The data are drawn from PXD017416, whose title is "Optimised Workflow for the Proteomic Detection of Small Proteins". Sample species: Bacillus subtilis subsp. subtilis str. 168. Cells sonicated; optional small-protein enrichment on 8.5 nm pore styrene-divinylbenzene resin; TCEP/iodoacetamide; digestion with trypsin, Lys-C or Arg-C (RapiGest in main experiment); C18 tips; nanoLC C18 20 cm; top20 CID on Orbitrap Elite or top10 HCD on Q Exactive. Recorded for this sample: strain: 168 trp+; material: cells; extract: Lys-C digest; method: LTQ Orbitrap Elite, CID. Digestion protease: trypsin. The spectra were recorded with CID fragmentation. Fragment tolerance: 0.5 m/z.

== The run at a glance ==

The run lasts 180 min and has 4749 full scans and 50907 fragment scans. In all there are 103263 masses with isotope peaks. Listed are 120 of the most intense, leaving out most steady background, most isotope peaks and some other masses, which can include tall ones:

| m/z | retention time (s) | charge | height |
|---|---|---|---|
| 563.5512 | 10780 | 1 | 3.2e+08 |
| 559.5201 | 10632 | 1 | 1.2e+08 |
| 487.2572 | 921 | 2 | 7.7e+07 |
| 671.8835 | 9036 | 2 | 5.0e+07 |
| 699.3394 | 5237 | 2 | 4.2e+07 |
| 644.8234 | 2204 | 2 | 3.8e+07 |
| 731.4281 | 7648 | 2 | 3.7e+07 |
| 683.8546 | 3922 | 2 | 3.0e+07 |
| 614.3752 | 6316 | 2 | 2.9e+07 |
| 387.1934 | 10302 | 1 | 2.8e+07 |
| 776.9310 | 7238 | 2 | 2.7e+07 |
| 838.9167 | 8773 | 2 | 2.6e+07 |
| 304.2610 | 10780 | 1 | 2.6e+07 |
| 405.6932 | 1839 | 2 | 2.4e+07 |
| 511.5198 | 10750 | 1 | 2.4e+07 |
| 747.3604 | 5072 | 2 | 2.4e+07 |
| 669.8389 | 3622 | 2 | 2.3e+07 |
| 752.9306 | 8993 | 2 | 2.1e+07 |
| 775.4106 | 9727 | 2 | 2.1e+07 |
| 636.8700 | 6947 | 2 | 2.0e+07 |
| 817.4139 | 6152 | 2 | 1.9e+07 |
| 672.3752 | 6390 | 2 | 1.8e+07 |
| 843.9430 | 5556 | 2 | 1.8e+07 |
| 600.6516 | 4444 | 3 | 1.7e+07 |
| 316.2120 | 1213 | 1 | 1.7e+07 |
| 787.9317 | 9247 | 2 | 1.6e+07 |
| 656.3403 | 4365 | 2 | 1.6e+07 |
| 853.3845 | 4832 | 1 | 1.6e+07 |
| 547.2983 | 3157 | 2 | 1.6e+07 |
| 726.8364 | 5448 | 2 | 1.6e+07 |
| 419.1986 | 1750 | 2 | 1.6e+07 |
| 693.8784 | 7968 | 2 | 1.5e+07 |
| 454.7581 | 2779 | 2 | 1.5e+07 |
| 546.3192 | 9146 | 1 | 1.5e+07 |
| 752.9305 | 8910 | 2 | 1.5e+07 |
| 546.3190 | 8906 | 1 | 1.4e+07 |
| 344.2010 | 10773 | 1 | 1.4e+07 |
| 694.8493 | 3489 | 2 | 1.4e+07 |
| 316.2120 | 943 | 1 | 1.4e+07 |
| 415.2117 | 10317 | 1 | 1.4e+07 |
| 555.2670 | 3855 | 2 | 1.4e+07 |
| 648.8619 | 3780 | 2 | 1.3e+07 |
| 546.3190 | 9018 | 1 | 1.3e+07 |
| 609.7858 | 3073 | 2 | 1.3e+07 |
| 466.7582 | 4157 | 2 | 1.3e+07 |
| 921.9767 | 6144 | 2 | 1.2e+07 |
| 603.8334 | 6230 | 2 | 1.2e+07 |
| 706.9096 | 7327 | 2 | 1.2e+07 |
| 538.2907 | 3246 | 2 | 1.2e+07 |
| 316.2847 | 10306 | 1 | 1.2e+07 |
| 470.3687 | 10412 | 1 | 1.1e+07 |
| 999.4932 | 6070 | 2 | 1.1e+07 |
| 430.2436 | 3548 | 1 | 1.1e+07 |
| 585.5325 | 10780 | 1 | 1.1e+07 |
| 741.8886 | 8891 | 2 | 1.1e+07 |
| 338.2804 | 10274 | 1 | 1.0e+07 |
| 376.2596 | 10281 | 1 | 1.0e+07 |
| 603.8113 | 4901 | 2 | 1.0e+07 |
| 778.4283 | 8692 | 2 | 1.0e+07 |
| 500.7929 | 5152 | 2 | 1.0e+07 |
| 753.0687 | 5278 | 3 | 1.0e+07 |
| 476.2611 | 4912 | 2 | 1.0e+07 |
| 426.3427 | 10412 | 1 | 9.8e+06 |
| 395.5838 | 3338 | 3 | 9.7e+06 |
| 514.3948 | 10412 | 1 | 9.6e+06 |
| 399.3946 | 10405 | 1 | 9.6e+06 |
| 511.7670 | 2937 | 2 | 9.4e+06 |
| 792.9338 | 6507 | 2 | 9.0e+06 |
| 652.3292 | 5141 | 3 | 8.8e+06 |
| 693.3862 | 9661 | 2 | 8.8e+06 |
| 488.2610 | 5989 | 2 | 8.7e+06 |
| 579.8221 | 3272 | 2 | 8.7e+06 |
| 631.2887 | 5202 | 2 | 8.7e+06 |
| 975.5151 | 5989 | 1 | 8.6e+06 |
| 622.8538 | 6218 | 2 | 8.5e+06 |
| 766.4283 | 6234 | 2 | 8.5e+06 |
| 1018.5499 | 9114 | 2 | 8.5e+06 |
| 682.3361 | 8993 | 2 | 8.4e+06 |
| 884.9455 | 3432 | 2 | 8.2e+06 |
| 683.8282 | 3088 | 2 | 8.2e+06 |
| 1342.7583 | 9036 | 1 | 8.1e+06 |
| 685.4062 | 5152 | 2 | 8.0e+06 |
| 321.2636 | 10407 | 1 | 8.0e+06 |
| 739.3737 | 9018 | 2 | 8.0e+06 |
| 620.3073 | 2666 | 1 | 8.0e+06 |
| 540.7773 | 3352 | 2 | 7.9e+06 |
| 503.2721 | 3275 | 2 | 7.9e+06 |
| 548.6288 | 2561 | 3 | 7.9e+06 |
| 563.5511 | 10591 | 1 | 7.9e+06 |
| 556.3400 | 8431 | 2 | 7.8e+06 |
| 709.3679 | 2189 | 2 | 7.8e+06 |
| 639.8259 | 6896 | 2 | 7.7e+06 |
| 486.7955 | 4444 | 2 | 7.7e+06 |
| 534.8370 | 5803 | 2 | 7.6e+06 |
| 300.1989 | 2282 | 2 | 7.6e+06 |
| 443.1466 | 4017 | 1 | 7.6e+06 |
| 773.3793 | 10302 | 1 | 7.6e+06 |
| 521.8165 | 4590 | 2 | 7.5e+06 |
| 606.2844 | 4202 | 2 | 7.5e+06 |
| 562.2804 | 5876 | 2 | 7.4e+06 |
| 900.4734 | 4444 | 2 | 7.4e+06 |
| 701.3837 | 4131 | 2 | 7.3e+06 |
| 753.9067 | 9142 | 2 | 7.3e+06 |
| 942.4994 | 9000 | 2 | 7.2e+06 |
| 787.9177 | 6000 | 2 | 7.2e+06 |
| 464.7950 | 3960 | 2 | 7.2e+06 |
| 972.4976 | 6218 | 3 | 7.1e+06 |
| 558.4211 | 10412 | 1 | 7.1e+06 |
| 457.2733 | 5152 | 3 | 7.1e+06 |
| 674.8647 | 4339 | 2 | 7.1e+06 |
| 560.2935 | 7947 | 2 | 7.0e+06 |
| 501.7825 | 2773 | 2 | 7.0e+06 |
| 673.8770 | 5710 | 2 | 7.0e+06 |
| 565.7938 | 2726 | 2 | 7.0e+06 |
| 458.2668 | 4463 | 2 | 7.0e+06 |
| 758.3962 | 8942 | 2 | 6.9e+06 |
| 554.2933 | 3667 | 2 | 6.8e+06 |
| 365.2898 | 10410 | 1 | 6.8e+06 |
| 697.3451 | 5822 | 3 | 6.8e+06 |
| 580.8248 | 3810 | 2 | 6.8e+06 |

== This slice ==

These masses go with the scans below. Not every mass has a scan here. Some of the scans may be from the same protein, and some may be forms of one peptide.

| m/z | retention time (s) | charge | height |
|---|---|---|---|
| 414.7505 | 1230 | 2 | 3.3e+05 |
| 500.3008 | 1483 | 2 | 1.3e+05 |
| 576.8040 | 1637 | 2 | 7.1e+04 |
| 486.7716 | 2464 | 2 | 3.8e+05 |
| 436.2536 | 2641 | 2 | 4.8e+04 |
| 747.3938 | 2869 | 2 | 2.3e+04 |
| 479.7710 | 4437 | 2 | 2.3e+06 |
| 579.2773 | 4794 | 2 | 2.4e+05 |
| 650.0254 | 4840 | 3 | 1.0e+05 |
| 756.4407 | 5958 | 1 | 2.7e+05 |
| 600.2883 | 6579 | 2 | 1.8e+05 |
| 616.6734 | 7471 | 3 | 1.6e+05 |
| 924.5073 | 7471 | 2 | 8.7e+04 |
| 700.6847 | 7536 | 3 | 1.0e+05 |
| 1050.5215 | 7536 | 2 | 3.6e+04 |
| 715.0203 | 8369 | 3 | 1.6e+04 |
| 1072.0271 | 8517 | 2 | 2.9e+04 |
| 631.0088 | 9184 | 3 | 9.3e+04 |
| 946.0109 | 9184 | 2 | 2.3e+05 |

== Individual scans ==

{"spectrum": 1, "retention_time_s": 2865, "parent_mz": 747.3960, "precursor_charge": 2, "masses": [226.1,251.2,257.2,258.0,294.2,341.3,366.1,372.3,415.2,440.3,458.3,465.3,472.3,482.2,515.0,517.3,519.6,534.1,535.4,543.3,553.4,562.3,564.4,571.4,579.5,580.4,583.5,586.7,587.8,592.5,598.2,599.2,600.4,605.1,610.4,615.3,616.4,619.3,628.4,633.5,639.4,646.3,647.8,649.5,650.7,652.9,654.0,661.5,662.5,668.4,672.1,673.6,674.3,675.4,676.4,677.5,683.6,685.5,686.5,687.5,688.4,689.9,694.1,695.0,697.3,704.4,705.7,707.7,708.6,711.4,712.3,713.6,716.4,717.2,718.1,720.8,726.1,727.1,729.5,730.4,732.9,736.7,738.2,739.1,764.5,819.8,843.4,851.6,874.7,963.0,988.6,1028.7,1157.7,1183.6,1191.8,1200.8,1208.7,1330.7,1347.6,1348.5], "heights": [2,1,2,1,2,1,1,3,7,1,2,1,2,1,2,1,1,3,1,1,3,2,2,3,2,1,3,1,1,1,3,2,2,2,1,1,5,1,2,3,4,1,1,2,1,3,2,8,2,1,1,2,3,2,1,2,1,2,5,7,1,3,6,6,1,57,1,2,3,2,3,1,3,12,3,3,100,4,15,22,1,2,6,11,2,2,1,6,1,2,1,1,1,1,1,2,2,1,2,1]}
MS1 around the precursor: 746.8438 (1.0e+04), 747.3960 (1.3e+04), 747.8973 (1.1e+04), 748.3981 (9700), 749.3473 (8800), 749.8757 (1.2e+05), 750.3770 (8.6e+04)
Ions assigned:
y7 851.6
y9(2+) 583.5
b6 730.4
b10 1200.8
b11 1347.6
y4-17 562.3
b6-18 712.3
b11 M+1 1348.5
Best candidate: [Carbamyl]-TAIWKSGQREFK
Estimated confidence: 60%
Other contenders: TAIWK[Carbamyl]SGQREFK (confidence 25%); anything else (confidence 15%)
Protein: Dihydrolipoyl dehydrogenase (acoL, O34324)

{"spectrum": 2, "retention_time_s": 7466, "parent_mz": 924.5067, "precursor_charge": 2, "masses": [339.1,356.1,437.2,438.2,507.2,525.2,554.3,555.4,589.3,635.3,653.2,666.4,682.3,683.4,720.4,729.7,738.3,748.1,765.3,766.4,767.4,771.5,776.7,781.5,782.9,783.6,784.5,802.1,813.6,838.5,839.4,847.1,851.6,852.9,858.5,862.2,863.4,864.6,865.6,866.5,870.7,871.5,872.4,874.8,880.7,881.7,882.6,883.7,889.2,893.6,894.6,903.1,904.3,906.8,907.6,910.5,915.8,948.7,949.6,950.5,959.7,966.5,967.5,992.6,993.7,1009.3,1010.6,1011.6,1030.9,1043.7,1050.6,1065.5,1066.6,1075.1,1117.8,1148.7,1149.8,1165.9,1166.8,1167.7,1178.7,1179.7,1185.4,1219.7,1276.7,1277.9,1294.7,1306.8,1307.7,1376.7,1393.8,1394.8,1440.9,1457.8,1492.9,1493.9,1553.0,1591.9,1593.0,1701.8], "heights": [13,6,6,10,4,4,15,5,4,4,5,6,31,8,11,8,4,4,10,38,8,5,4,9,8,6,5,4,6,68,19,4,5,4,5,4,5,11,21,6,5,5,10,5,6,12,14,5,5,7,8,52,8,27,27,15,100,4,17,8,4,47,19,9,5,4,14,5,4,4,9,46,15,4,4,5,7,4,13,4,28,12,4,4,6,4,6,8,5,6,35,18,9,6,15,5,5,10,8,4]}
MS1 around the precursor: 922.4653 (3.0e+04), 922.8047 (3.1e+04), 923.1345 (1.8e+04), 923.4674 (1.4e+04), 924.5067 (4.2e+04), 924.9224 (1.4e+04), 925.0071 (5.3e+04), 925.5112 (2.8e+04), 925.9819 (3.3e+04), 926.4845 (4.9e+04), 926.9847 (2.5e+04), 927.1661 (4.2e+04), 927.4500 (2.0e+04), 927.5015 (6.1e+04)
Ions assigned:
y4 554.3
y5 682.3
y6 781.5
y7 838.5
y8 966.5
y9 1065.5
y10 1178.7
y11 1306.8
y12 1393.8
y13 1492.9
y14 1591.9
b3 356.1
b7 783.6
b8 882.6
b9 1010.6
b11 1166.8
b12 1294.7
b13 1457.8
y8-17 949.6
y12-17 1376.7
b3-17 339.1
b4-18 437.2
b4-17 438.2
b5-17 525.2
b6-17 653.2
b7-18 765.3
b7-17 766.4
b8-18 864.6
b8-17 865.6
b9-18 992.6
b10-17 1050.6
b11-18 1148.7
b12-18 1276.7
b14-18 1553.0
precursor-18(2+) 915.8
y4 M+1 555.4
y5 M+1 683.4
b7-17 M+1 767.4
y7 M+1 839.4
b8-17 M+1 866.5
b8 M+1 883.7
y8-17 M+1 950.5
y8 M+1 967.5
b9 M+1 1011.6
y9 M+1 1066.6
b11 M+1 1167.7
y10 M+1 1179.7
b12-18 M+1 1277.9
y11 M+1 1307.7
y12 M+1 1394.8
y13 M+1 1493.9
y14 M+1 1593.0
Best candidate: QQVVSQLVQGVQYLMK
Estimated confidence: 99%
Protein: Dihydrolipoyl dehydrogenase (acoL, O34324)

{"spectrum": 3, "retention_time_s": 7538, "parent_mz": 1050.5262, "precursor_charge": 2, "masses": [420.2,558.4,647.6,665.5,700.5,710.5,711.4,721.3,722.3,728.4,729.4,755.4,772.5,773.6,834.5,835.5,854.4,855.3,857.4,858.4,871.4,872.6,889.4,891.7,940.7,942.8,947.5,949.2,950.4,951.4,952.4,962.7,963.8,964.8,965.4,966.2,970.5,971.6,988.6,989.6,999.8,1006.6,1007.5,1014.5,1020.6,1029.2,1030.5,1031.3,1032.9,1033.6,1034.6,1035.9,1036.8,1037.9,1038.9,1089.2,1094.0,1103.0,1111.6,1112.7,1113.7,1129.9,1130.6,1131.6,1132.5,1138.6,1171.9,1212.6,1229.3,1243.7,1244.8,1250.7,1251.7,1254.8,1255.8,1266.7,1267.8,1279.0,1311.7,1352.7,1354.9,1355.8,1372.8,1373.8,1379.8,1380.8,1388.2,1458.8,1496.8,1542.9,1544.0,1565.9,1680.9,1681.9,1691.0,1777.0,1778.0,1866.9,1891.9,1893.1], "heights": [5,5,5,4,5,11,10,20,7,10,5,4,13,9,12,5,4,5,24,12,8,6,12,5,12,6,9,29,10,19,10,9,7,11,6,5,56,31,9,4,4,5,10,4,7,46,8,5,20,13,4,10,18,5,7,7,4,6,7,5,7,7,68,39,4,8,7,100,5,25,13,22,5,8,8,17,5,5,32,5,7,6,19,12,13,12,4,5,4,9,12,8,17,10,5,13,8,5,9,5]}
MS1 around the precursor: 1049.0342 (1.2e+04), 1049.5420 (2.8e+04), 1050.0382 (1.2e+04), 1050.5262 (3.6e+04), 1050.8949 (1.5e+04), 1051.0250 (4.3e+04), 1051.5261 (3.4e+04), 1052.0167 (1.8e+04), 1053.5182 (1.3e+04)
Ions assigned:
y3 420.2
y6 721.3
y7 834.5
y9 962.7
y10 1033.6
y11 1130.6
y12 1243.7
y13 1372.8
y15 1542.9
y17 1777.0
y18 1891.9
b5 558.4
b7 728.4
b8 857.4
b9 970.5
b11 1138.6
b13 1266.7
b14 1379.8
b16 1565.9
b17 1680.9
b18 1866.9
y11-17 1113.7
y13-18 1354.9
b7-18 710.5
a7 700.5
y6 M+1 722.3
b7 M+1 729.4
y7 M+1 835.5
b8 M+1 858.4
b9 M+1 971.6
y10 M+1 1034.6
y11 M+1 1131.6
y12 M+1 1244.8
b13 M+1 1267.8
y13-18 M+1 1355.8
y13 M+1 1373.8
b14 M+1 1380.8
b17 M+1 1681.9
y17 M+1 1778.0
y18 M+1 1893.1
Best candidate: HADSFGIELPAGAISVDWSK
Estimated confidence: 99%
Protein: Dihydrolipoyl dehydrogenase (acoL, O34324)

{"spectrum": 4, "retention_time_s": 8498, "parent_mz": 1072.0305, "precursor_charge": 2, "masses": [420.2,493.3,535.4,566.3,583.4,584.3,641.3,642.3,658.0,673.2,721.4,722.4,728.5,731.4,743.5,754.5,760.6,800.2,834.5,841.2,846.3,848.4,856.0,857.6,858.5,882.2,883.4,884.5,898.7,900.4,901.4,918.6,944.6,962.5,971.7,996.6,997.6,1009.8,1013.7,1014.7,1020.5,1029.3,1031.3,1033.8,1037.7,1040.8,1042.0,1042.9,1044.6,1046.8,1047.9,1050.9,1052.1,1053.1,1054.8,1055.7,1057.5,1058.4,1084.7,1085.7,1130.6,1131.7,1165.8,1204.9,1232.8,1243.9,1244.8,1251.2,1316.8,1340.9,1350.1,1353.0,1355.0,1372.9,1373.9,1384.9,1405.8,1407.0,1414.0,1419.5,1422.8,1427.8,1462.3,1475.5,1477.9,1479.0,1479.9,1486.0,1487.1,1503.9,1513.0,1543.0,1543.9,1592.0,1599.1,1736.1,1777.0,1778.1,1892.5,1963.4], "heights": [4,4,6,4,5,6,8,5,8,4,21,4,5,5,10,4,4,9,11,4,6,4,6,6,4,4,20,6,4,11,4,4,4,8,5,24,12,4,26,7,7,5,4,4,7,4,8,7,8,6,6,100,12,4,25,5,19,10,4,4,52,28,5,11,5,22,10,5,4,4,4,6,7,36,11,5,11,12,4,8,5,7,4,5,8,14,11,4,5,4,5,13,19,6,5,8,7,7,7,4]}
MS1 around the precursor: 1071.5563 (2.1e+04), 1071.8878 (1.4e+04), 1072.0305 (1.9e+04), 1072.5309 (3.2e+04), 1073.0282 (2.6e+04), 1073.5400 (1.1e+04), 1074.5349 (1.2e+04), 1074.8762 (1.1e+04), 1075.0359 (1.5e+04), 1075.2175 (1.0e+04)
Against scan 3, the neutral mass is about 43.01 Da heavier. Shared peaks include that scan's y6, y7, y9, y11, y12, y13, y15 and y17. Moved by the same mass: scan 3's b8 to 900.4, b9 to 1013.7, b14 to 1422.8.
Ions assigned:
y3 420.2
y4 535.4
y6 721.4
y7 834.5
y9 962.5
y11 1130.6
y12 1243.9
y13 1372.9
y14 1486.0
y15 1543.0
y17 1777.0
b8 900.4
b9 1013.7
b14 1422.8
y9-18 944.6
y13-18 1355.0
b5-18 583.4
b9-17 996.6
a7 or y14(2+) 743.5
y6 M+1 722.4
b8 M+1 901.4
b9-17 M+1 997.6
b9 M+1 1014.7
y11 M+1 1131.7
y12 M+1 1244.8
y13 M+1 1373.9
y14 M+1 1487.1
y17 M+1 1778.1
Best candidate: [Carbamyl]-HADSFGIELPAGAISVDWSK
Estimated confidence: 85%
Other contenders: anything else (confidence 15%)
Protein: Dihydrolipoyl dehydrogenase (acoL, O34324)

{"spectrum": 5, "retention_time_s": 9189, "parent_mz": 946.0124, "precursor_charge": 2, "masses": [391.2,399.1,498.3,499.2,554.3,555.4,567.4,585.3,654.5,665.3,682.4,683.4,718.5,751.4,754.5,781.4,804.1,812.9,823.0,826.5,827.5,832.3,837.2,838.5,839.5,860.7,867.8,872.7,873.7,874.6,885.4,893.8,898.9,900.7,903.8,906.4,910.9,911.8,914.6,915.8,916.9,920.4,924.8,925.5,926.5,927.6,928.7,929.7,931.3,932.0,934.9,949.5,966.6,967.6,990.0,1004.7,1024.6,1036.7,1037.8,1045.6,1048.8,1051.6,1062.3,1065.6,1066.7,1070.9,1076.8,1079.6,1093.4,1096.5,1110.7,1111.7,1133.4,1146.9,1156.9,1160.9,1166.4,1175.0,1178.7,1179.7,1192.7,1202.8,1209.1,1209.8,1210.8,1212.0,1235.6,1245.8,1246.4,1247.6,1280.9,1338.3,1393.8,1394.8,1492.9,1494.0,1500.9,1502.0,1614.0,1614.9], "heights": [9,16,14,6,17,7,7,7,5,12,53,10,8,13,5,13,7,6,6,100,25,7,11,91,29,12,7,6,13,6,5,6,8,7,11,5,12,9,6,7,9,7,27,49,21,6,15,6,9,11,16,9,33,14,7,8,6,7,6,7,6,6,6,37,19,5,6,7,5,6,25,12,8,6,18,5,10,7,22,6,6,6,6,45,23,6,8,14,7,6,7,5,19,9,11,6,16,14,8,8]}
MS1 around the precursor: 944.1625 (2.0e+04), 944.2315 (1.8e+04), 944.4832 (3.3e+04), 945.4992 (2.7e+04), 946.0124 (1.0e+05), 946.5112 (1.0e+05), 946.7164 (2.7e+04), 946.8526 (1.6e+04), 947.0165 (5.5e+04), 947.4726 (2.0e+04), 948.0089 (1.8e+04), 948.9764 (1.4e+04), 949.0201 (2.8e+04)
Relative to scan 2, the neutral mass is about 43.01 Da heavier. Recurring here: that scan's y5, y6, y7, y8, y9, y10, y12 and y13. Shifted by that mass: that scan's b7 to 826.5, b8 to 925.5, b11 to 1209.8, b13 to 1500.9.
Ions assigned:
y3 391.2
y4 554.3
y5 682.4
y6 781.4
y7 838.5
y8 966.6
y9 1065.6
y10 1178.7
y12 1393.8
y13 1492.9
y15(2+) 860.7
b4 498.3
b5 585.3
b7 826.5
b8 925.5
b10 1110.7
b11 1209.8
b13 1500.9
b14 1614.0
y5-17 665.3
y8-17 949.5
b5-18 567.4
b11-17 1192.7
y4 M+1 555.4
y5 M+1 683.4
b7 M+1 827.5
y7 M+1 839.5
b8 M+1 926.5
y8 M+1 967.6
y9 M+1 1066.7
b10 M+1 1111.7
y10 M+1 1179.7
b11 M+1 1210.8
y12 M+1 1394.8
y13 M+1 1494.0
b13 M+1 1502.0
b14 M+1 1614.9
Best candidate: [Carbamyl]-QQVVSQLVQGVQYLMK
Estimated confidence: 90%
Protein: Dihydrolipoyl dehydrogenase (acoL, O34324)

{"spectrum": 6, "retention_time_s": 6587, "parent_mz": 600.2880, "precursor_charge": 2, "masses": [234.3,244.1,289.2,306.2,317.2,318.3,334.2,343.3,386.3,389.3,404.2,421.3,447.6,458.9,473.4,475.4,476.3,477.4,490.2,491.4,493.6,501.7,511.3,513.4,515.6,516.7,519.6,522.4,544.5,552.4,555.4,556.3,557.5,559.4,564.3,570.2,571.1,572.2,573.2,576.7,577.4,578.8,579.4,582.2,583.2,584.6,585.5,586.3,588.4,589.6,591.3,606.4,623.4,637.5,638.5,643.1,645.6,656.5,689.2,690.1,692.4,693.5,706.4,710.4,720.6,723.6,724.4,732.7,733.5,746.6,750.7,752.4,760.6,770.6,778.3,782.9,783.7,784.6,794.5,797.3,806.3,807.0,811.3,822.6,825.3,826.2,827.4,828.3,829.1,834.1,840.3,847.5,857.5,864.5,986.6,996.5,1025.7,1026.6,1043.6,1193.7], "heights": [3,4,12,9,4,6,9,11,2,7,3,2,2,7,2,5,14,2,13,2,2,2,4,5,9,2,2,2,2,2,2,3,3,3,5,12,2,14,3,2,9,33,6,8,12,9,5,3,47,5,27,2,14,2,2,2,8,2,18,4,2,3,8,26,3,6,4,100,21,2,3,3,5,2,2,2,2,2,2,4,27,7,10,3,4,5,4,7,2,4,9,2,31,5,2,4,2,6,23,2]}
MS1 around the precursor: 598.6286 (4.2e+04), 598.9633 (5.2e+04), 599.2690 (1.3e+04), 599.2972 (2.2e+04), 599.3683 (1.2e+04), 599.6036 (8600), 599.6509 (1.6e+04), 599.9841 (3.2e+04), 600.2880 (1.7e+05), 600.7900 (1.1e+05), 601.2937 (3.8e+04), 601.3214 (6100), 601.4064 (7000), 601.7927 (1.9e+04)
Ions assigned:
y3 318.3
y4 389.3
y5 476.3
y6 623.4
y7 710.4
y8 857.5
y9 986.6
y10 1043.6
b3 343.3
b4 490.2
b5 577.4
b6 724.4
b7 811.3
b9 996.5
y6-17 606.4
y7-18 692.4
b5-18 559.4
b6-18 706.4
b8-18 864.5
precursor-18(2+) 591.3
y5 M+1 477.4
Best candidate: [Carbamyl]-IGEFSFSANGK
Estimated confidence: 90%
Protein: Dihydrolipoyl dehydrogenase (acoL, O34324)

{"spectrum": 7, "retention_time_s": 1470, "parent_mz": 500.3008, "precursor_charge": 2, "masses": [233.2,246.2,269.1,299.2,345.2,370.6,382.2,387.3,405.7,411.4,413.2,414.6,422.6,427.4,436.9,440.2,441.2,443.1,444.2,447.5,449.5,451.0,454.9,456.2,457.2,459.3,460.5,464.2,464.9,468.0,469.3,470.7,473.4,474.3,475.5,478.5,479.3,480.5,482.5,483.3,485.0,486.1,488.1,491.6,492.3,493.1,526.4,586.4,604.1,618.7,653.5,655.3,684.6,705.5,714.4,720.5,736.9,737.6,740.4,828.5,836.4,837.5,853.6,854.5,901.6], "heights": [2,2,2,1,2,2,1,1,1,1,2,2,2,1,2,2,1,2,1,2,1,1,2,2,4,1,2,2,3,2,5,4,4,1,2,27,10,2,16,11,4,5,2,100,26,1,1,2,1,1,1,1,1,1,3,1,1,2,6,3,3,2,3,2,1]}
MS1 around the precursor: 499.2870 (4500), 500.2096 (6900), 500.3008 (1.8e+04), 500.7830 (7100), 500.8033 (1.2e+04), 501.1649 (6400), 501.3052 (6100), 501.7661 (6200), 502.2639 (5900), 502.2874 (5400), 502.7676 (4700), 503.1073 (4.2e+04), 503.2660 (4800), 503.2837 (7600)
Ions assigned:
y2 246.2
y3 345.2
y4 473.4
y5 586.4
y6 714.4
y7 828.5
b7 853.6
y4-17 456.2
b7-17 836.4
precursor-18(2+) 491.6
precursor-17(2+) 492.3
y4 M+1 474.3
b7-17 M+1 837.5
b7 M+1 854.5
Best candidate: [Carbamyl]-KNQIQVVK
Estimated confidence: 45%
Other contenders: K[Carbamyl]NQIQVVK (confidence 30%); anything else (confidence 25%)
Protein: Dihydrolipoyl dehydrogenase (acoL, O34324), if the peptide is right

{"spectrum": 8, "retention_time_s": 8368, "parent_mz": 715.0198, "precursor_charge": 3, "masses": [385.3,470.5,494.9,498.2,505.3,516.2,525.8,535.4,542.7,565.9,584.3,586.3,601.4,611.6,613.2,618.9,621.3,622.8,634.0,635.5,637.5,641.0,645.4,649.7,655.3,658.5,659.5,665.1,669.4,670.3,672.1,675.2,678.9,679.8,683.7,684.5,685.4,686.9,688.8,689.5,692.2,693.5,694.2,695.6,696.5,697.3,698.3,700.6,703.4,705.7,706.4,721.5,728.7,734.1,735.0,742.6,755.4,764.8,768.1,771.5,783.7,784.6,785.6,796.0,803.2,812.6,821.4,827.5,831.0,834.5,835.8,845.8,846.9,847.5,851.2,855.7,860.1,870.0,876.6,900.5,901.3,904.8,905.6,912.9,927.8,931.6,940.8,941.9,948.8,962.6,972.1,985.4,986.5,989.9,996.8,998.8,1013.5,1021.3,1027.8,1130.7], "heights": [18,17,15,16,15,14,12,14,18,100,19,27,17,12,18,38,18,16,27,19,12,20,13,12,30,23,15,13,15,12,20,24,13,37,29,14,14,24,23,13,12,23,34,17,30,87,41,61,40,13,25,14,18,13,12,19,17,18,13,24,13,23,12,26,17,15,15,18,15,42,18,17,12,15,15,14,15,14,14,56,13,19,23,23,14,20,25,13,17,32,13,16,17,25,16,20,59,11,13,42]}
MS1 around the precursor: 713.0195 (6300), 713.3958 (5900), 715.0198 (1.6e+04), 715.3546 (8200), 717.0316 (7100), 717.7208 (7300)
Same neutral mass as scan 4, in a different charge state, but 2 min earlier. Recurring here: scan 4's b8, b9, y4, y6, y7, y9 and y11.
Ions assigned:
y4 535.4
y6 721.5
y7 834.5
y8 905.6
y9 962.6
y11 1130.7
y11(2+) 565.9
y13(2+) 686.9
b5 601.4
b7 771.5
b8 900.5
b9 1013.5
b15(2+) 755.4
Best candidate: [Carbamyl]-HADSFGIELPAGAISVDWSK
Estimated confidence: 85%
Other contenders: anything else (confidence 15%)
Protein: Dihydrolipoyl dehydrogenase (acoL, O34324)

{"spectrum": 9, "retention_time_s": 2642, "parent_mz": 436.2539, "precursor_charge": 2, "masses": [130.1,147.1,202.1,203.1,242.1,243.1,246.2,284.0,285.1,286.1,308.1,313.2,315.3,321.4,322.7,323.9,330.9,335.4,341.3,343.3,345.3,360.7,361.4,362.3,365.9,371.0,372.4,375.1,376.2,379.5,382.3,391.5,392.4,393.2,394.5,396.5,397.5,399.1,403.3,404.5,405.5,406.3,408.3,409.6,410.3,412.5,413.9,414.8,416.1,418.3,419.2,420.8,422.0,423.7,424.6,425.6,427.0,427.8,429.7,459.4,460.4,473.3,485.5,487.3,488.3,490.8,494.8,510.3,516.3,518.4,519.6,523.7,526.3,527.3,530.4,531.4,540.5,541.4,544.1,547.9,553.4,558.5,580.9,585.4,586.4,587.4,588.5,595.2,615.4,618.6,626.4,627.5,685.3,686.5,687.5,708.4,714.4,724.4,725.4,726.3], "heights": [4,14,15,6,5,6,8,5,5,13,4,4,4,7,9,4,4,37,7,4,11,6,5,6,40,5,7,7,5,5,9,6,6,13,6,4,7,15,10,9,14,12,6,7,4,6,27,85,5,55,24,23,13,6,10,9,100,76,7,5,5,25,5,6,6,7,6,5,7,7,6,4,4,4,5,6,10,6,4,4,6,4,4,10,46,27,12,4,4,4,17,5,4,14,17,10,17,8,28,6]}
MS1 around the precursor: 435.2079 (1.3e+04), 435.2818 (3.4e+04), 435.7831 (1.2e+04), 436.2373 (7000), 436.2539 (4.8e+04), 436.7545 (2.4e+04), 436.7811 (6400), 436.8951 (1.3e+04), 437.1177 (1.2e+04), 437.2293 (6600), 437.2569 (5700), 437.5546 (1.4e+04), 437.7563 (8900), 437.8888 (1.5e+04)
Ions assigned:
y1 147.1
y2 246.2
y3 345.3
y4 473.3
y5 586.4
y6 714.4
b2 286.1
b3 399.1
b5 626.4
b6 725.4
b3-17 382.3
b4-17 510.3
b6-17 708.4
precursor-18(2+) 427.0
b5 M+1 627.5
b6 M+1 726.3
Best candidate: [Carbamyl]-NQIQVVK
Estimated confidence: 85%
Other contenders: anything else (confidence 15%)
Protein: Dihydrolipoyl dehydrogenase (acoL, O34324)

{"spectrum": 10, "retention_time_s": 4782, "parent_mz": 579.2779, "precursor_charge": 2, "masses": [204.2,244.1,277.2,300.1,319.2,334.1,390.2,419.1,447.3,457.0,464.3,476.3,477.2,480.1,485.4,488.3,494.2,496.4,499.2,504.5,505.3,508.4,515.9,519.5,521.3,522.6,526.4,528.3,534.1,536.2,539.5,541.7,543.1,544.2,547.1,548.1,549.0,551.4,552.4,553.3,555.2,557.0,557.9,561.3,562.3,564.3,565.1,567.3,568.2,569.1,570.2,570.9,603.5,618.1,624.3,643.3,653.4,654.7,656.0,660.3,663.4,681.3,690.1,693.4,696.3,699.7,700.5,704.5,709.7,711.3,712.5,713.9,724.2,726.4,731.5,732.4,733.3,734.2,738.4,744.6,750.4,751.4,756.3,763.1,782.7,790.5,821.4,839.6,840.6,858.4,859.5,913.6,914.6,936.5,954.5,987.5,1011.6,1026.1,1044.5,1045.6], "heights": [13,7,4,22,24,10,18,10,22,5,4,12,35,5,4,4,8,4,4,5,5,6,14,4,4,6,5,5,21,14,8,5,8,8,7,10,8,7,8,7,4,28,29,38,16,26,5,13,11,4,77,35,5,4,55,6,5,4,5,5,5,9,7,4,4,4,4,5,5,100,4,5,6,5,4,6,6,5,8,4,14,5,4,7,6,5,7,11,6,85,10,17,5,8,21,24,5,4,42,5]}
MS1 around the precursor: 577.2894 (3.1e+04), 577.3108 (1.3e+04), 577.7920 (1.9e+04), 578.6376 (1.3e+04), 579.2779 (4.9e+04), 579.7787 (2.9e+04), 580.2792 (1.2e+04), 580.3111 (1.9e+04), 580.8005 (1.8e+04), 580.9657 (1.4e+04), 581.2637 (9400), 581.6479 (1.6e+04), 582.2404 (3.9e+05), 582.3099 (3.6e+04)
Ions assigned:
y2 204.2
y3 319.2
y4 390.2
y5 477.2
y6 624.3
y7 711.3
y8 858.4
y9 987.5
y10 1044.5
b3 300.1
b4 447.3
b6 681.3
b9 954.5
y7-18 693.4
b6-18 663.4
b7-18 750.4
b8-18 821.4
precursor-18(2+) 570.2
y7 M+1 712.5
b7-18 M+1 751.4
y8 M+1 859.5
y10 M+1 1045.6
Best candidate: IGEFSFSAN[Deamidated]GK
Estimated confidence: 99%
Protein: Dihydrolipoyl dehydrogenase (acoL, O34324)

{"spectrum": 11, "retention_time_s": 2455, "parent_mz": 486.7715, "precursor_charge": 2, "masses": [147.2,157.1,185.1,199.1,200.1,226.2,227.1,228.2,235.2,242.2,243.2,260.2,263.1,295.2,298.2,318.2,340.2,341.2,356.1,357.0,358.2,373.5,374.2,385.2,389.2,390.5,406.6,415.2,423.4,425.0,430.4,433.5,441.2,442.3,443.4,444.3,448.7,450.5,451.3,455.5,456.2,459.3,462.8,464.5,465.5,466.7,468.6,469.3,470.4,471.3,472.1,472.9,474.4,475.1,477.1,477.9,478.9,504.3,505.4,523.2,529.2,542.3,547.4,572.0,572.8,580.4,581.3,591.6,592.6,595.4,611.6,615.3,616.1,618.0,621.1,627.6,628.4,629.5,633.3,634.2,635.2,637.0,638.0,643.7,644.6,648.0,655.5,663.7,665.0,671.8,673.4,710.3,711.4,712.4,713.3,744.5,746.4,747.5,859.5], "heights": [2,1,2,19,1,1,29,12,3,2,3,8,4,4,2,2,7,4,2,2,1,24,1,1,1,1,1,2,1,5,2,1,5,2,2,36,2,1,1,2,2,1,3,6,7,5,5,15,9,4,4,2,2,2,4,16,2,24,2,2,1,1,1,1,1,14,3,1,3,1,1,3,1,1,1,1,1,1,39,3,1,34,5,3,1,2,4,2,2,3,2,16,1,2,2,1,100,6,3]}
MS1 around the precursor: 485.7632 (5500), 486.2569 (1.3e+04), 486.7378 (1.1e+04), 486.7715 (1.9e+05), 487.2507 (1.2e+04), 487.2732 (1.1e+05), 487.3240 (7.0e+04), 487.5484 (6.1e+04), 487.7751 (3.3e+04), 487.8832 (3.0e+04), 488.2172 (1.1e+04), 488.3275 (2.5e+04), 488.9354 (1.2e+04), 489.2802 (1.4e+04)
Ions assigned:
y3 318.2
y5 504.3
y6 633.3
y7 746.4
y7(2+) 373.5
y8 859.5
b2 227.1
b3 340.2
b4 469.3
y6-18 615.3
a2 199.1
precursor-18(2+) 477.9
y5 M+1 505.4
y6-18 M+1 616.1
y6 M+1 634.2
y7 M+1 747.5
Best candidate: LLIEGENGK
Estimated confidence: 99%
Protein: Dihydrolipoyl dehydrogenase (acoL, O34324)

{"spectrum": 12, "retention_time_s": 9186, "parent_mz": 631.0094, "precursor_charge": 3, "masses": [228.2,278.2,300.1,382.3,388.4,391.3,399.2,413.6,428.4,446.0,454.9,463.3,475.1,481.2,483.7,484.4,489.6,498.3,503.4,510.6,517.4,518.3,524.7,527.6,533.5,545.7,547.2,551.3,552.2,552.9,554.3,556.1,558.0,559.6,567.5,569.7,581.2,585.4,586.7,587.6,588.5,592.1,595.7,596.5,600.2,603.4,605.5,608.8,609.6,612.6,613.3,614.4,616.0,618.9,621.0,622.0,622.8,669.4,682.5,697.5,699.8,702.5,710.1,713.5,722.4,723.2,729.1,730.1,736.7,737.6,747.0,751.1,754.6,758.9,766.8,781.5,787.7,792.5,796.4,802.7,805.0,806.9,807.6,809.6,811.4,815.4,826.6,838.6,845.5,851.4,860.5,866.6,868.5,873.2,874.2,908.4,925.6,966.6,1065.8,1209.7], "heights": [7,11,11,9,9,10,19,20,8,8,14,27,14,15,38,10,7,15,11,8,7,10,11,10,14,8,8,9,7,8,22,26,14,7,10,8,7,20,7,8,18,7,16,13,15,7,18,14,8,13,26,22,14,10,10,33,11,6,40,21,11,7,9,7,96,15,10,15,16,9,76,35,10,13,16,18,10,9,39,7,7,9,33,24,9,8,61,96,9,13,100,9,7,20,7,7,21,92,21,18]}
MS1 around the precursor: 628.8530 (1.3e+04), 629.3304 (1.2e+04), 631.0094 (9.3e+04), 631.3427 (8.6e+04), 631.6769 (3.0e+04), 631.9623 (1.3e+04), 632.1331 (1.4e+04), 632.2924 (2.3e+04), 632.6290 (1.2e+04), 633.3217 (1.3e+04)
The same neutral mass as scan 5, in a different charge state and at about the same time. Recurring here: that scan's y3, y4, y5, y6, y7, y8, y9 and y15(2+).
Ions assigned:
y2 278.2
y3 391.3
y4 554.3
y5 682.5
y6 781.5
y7 838.6
y8 966.6
y8(2+) 483.7
y9 1065.8
y9(2+) 533.5
y12(2+) 697.5
y13(2+) 747.0
y14(2+) 796.4
y15(2+) 860.5
b2 300.1
b4 498.3
b5 585.4
b6 713.5
b7 826.6
b8 925.6
b8(2+) 463.3
b9(2+) 527.6
b10(2+) 556.1
b11 1209.7
b11(2+) 605.5
b12(2+) 669.4
b13(2+) 751.1
b14(2+) 807.6
b15(2+) 873.2
b3-17 382.3
Best candidate: [Carbamyl]-QQVVSQLVQGVQYLMK
Estimated confidence: 75%
Other contenders: anything else (confidence 25%)
Protein: Dihydrolipoyl dehydrogenase (acoL, O34324), if the peptide is right

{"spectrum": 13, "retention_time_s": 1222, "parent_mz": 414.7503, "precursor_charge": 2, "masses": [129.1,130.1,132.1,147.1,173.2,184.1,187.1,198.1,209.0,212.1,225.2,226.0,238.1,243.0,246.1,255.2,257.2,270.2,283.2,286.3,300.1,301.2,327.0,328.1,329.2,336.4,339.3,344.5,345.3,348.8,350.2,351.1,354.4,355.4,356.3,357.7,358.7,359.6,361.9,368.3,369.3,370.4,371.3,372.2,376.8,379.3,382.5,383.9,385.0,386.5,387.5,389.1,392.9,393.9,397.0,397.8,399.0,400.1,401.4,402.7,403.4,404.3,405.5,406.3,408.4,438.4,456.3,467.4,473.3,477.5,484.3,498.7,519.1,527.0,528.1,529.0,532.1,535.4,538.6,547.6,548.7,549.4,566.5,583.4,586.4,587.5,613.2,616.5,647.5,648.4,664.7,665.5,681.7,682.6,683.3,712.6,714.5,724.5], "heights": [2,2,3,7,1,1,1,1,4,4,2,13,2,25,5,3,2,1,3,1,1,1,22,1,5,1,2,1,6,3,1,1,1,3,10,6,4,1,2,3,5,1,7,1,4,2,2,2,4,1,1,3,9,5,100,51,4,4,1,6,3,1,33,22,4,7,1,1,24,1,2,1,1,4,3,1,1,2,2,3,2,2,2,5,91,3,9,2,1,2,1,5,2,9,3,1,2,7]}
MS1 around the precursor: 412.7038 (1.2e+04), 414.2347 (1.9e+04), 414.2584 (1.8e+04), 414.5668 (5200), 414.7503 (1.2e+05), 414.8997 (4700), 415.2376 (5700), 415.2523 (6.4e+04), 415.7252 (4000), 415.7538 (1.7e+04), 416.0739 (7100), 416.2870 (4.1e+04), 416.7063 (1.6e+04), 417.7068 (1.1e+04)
Relative to scan 9, the neutral mass is about 43.01 Da lighter. Recurring here: that scan's y1, y2, y3, y4 and y5. Shifted by that mass: that scan's b2 to 243.0, b3 to 356.3, b5 to 583.4, b6 to 682.6.
Ions assigned:
y1 147.1
y2 246.1
y3 345.3
y4 473.3
y5 586.4
b2 243.0
b3 356.3
b5 583.4
b6 682.6
y1-18 129.1
b2-18 225.2
b2-17 226.0
b6-17 665.5
precursor-18(2+) 405.5
y5 M+1 587.5
Best candidate: NQIQVVK
Estimated confidence: 99%
Protein: Dihydrolipoyl dehydrogenase (acoL, O34324)

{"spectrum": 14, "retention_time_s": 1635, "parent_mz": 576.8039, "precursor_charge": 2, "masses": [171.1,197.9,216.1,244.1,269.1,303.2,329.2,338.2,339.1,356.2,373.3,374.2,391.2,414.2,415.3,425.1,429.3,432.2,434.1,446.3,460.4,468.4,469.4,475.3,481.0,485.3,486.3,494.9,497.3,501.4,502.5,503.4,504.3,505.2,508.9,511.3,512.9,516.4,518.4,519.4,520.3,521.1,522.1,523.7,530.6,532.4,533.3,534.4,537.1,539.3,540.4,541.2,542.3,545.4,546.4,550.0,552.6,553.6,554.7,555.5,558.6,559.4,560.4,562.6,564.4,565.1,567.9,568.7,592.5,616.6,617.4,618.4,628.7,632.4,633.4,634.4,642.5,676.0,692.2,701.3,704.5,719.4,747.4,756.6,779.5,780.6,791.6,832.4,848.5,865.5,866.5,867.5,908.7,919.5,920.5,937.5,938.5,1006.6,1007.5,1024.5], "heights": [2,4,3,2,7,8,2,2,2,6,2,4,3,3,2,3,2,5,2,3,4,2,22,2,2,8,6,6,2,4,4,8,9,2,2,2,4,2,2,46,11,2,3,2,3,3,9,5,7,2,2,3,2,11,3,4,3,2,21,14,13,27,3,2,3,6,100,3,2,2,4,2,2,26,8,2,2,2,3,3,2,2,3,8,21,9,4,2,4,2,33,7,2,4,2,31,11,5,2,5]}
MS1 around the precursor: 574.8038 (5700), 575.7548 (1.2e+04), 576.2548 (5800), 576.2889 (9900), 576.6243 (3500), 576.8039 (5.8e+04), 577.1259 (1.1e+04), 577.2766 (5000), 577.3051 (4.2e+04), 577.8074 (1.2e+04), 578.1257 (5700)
Ions assigned:
y2 303.2
y3 432.2
y4 519.4
y5 632.4
y6 779.5
y7 866.5
y8 937.5
y8(2+) 469.4
b2 216.1
b4 374.2
b9 1006.6
y7-18 848.5
y8-18 919.5
b3-18 269.1
b4-18 356.2
b8-18 832.4
precursor-18(2+) 567.9
y4 M+1 520.3
y5 M+1 633.4
y6 M+1 780.6
y7 M+1 867.5
y8 M+1 938.5
b9 M+1 1007.5
Best candidate: [Carbamidomethyl]-GTASFLSERK
Estimated confidence: 65%
Other contenders: anything else (confidence 35%)
Protein: Dihydrolipoyl dehydrogenase (acoL, O34324), if the peptide is right

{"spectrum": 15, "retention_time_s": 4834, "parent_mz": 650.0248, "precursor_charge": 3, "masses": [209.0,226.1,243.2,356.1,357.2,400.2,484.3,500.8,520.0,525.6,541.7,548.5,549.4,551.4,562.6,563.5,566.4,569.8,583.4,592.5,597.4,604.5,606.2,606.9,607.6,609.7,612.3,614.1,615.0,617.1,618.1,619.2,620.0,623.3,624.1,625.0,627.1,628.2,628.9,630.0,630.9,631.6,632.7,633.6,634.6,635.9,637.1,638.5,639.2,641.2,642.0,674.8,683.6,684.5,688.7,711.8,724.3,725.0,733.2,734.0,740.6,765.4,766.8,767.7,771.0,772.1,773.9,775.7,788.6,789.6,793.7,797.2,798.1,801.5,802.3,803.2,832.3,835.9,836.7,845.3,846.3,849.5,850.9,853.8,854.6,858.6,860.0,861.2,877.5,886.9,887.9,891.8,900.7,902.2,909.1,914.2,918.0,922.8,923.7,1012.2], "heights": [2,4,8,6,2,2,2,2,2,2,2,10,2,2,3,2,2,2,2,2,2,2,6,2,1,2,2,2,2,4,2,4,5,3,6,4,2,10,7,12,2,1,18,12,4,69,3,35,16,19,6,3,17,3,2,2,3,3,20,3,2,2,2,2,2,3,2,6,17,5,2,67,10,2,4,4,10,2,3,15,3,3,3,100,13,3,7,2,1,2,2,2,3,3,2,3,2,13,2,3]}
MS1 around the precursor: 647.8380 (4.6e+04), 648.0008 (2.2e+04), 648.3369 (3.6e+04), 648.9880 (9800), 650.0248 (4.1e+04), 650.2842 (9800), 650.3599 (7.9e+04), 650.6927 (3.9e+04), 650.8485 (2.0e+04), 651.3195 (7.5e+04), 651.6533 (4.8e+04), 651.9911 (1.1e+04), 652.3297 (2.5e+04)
Ions assigned: nothing assigned
Best candidate: not identified

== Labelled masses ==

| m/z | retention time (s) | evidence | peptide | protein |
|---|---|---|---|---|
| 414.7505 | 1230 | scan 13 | NQIQVVK | acoL |
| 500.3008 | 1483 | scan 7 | [Carbamyl]-KNQIQVVK (only a guess) | acoL, if the peptide is right |
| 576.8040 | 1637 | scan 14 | [Carbamidomethyl]-GTASFLSERK (uncertain) | acoL, if the peptide is right |
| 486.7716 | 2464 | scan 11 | LLIEGENGK | acoL |
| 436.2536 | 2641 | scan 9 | [Carbamyl]-NQIQVVK | acoL |
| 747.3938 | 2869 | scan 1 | [Carbamyl]-TAIWKSGQREFK (site uncertain) | acoL |
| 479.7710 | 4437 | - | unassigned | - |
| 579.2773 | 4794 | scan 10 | IGEFSFSAN[Deamidated]GK | acoL |
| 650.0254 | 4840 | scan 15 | unassigned | - |
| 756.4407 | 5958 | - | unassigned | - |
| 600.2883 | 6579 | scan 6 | [Carbamyl]-IGEFSFSANGK | acoL |
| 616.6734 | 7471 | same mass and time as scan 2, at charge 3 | QQVVSQLVQGVQYLMK | acoL |
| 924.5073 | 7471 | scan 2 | QQVVSQLVQGVQYLMK | acoL |
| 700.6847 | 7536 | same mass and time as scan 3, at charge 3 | HADSFGIELPAGAISVDWSK | acoL |
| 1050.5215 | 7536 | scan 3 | HADSFGIELPAGAISVDWSK | acoL |
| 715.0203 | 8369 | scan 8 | [Carbamyl]-HADSFGIELPAGAISVDWSK | acoL |
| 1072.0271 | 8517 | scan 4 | [Carbamyl]-HADSFGIELPAGAISVDWSK | acoL |
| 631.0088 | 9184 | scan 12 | [Carbamyl]-QQVVSQLVQGVQYLMK (uncertain) | acoL, if the peptide is right |
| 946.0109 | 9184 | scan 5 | [Carbamyl]-QQVVSQLVQGVQYLMK | acoL |

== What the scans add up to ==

- Scans 1, 2, 3, 4, 5, 6, 8, 9, 10, 11 and 13: 6 peptides of Dihydrolipoyl dehydrogenase (acoL, O34324). These scans cover residues 61-80, 86-101, 103-109, 120-128, 243-254 and 368-378 of its 458 residues. Scans 7, 12 and 14 may belong here too.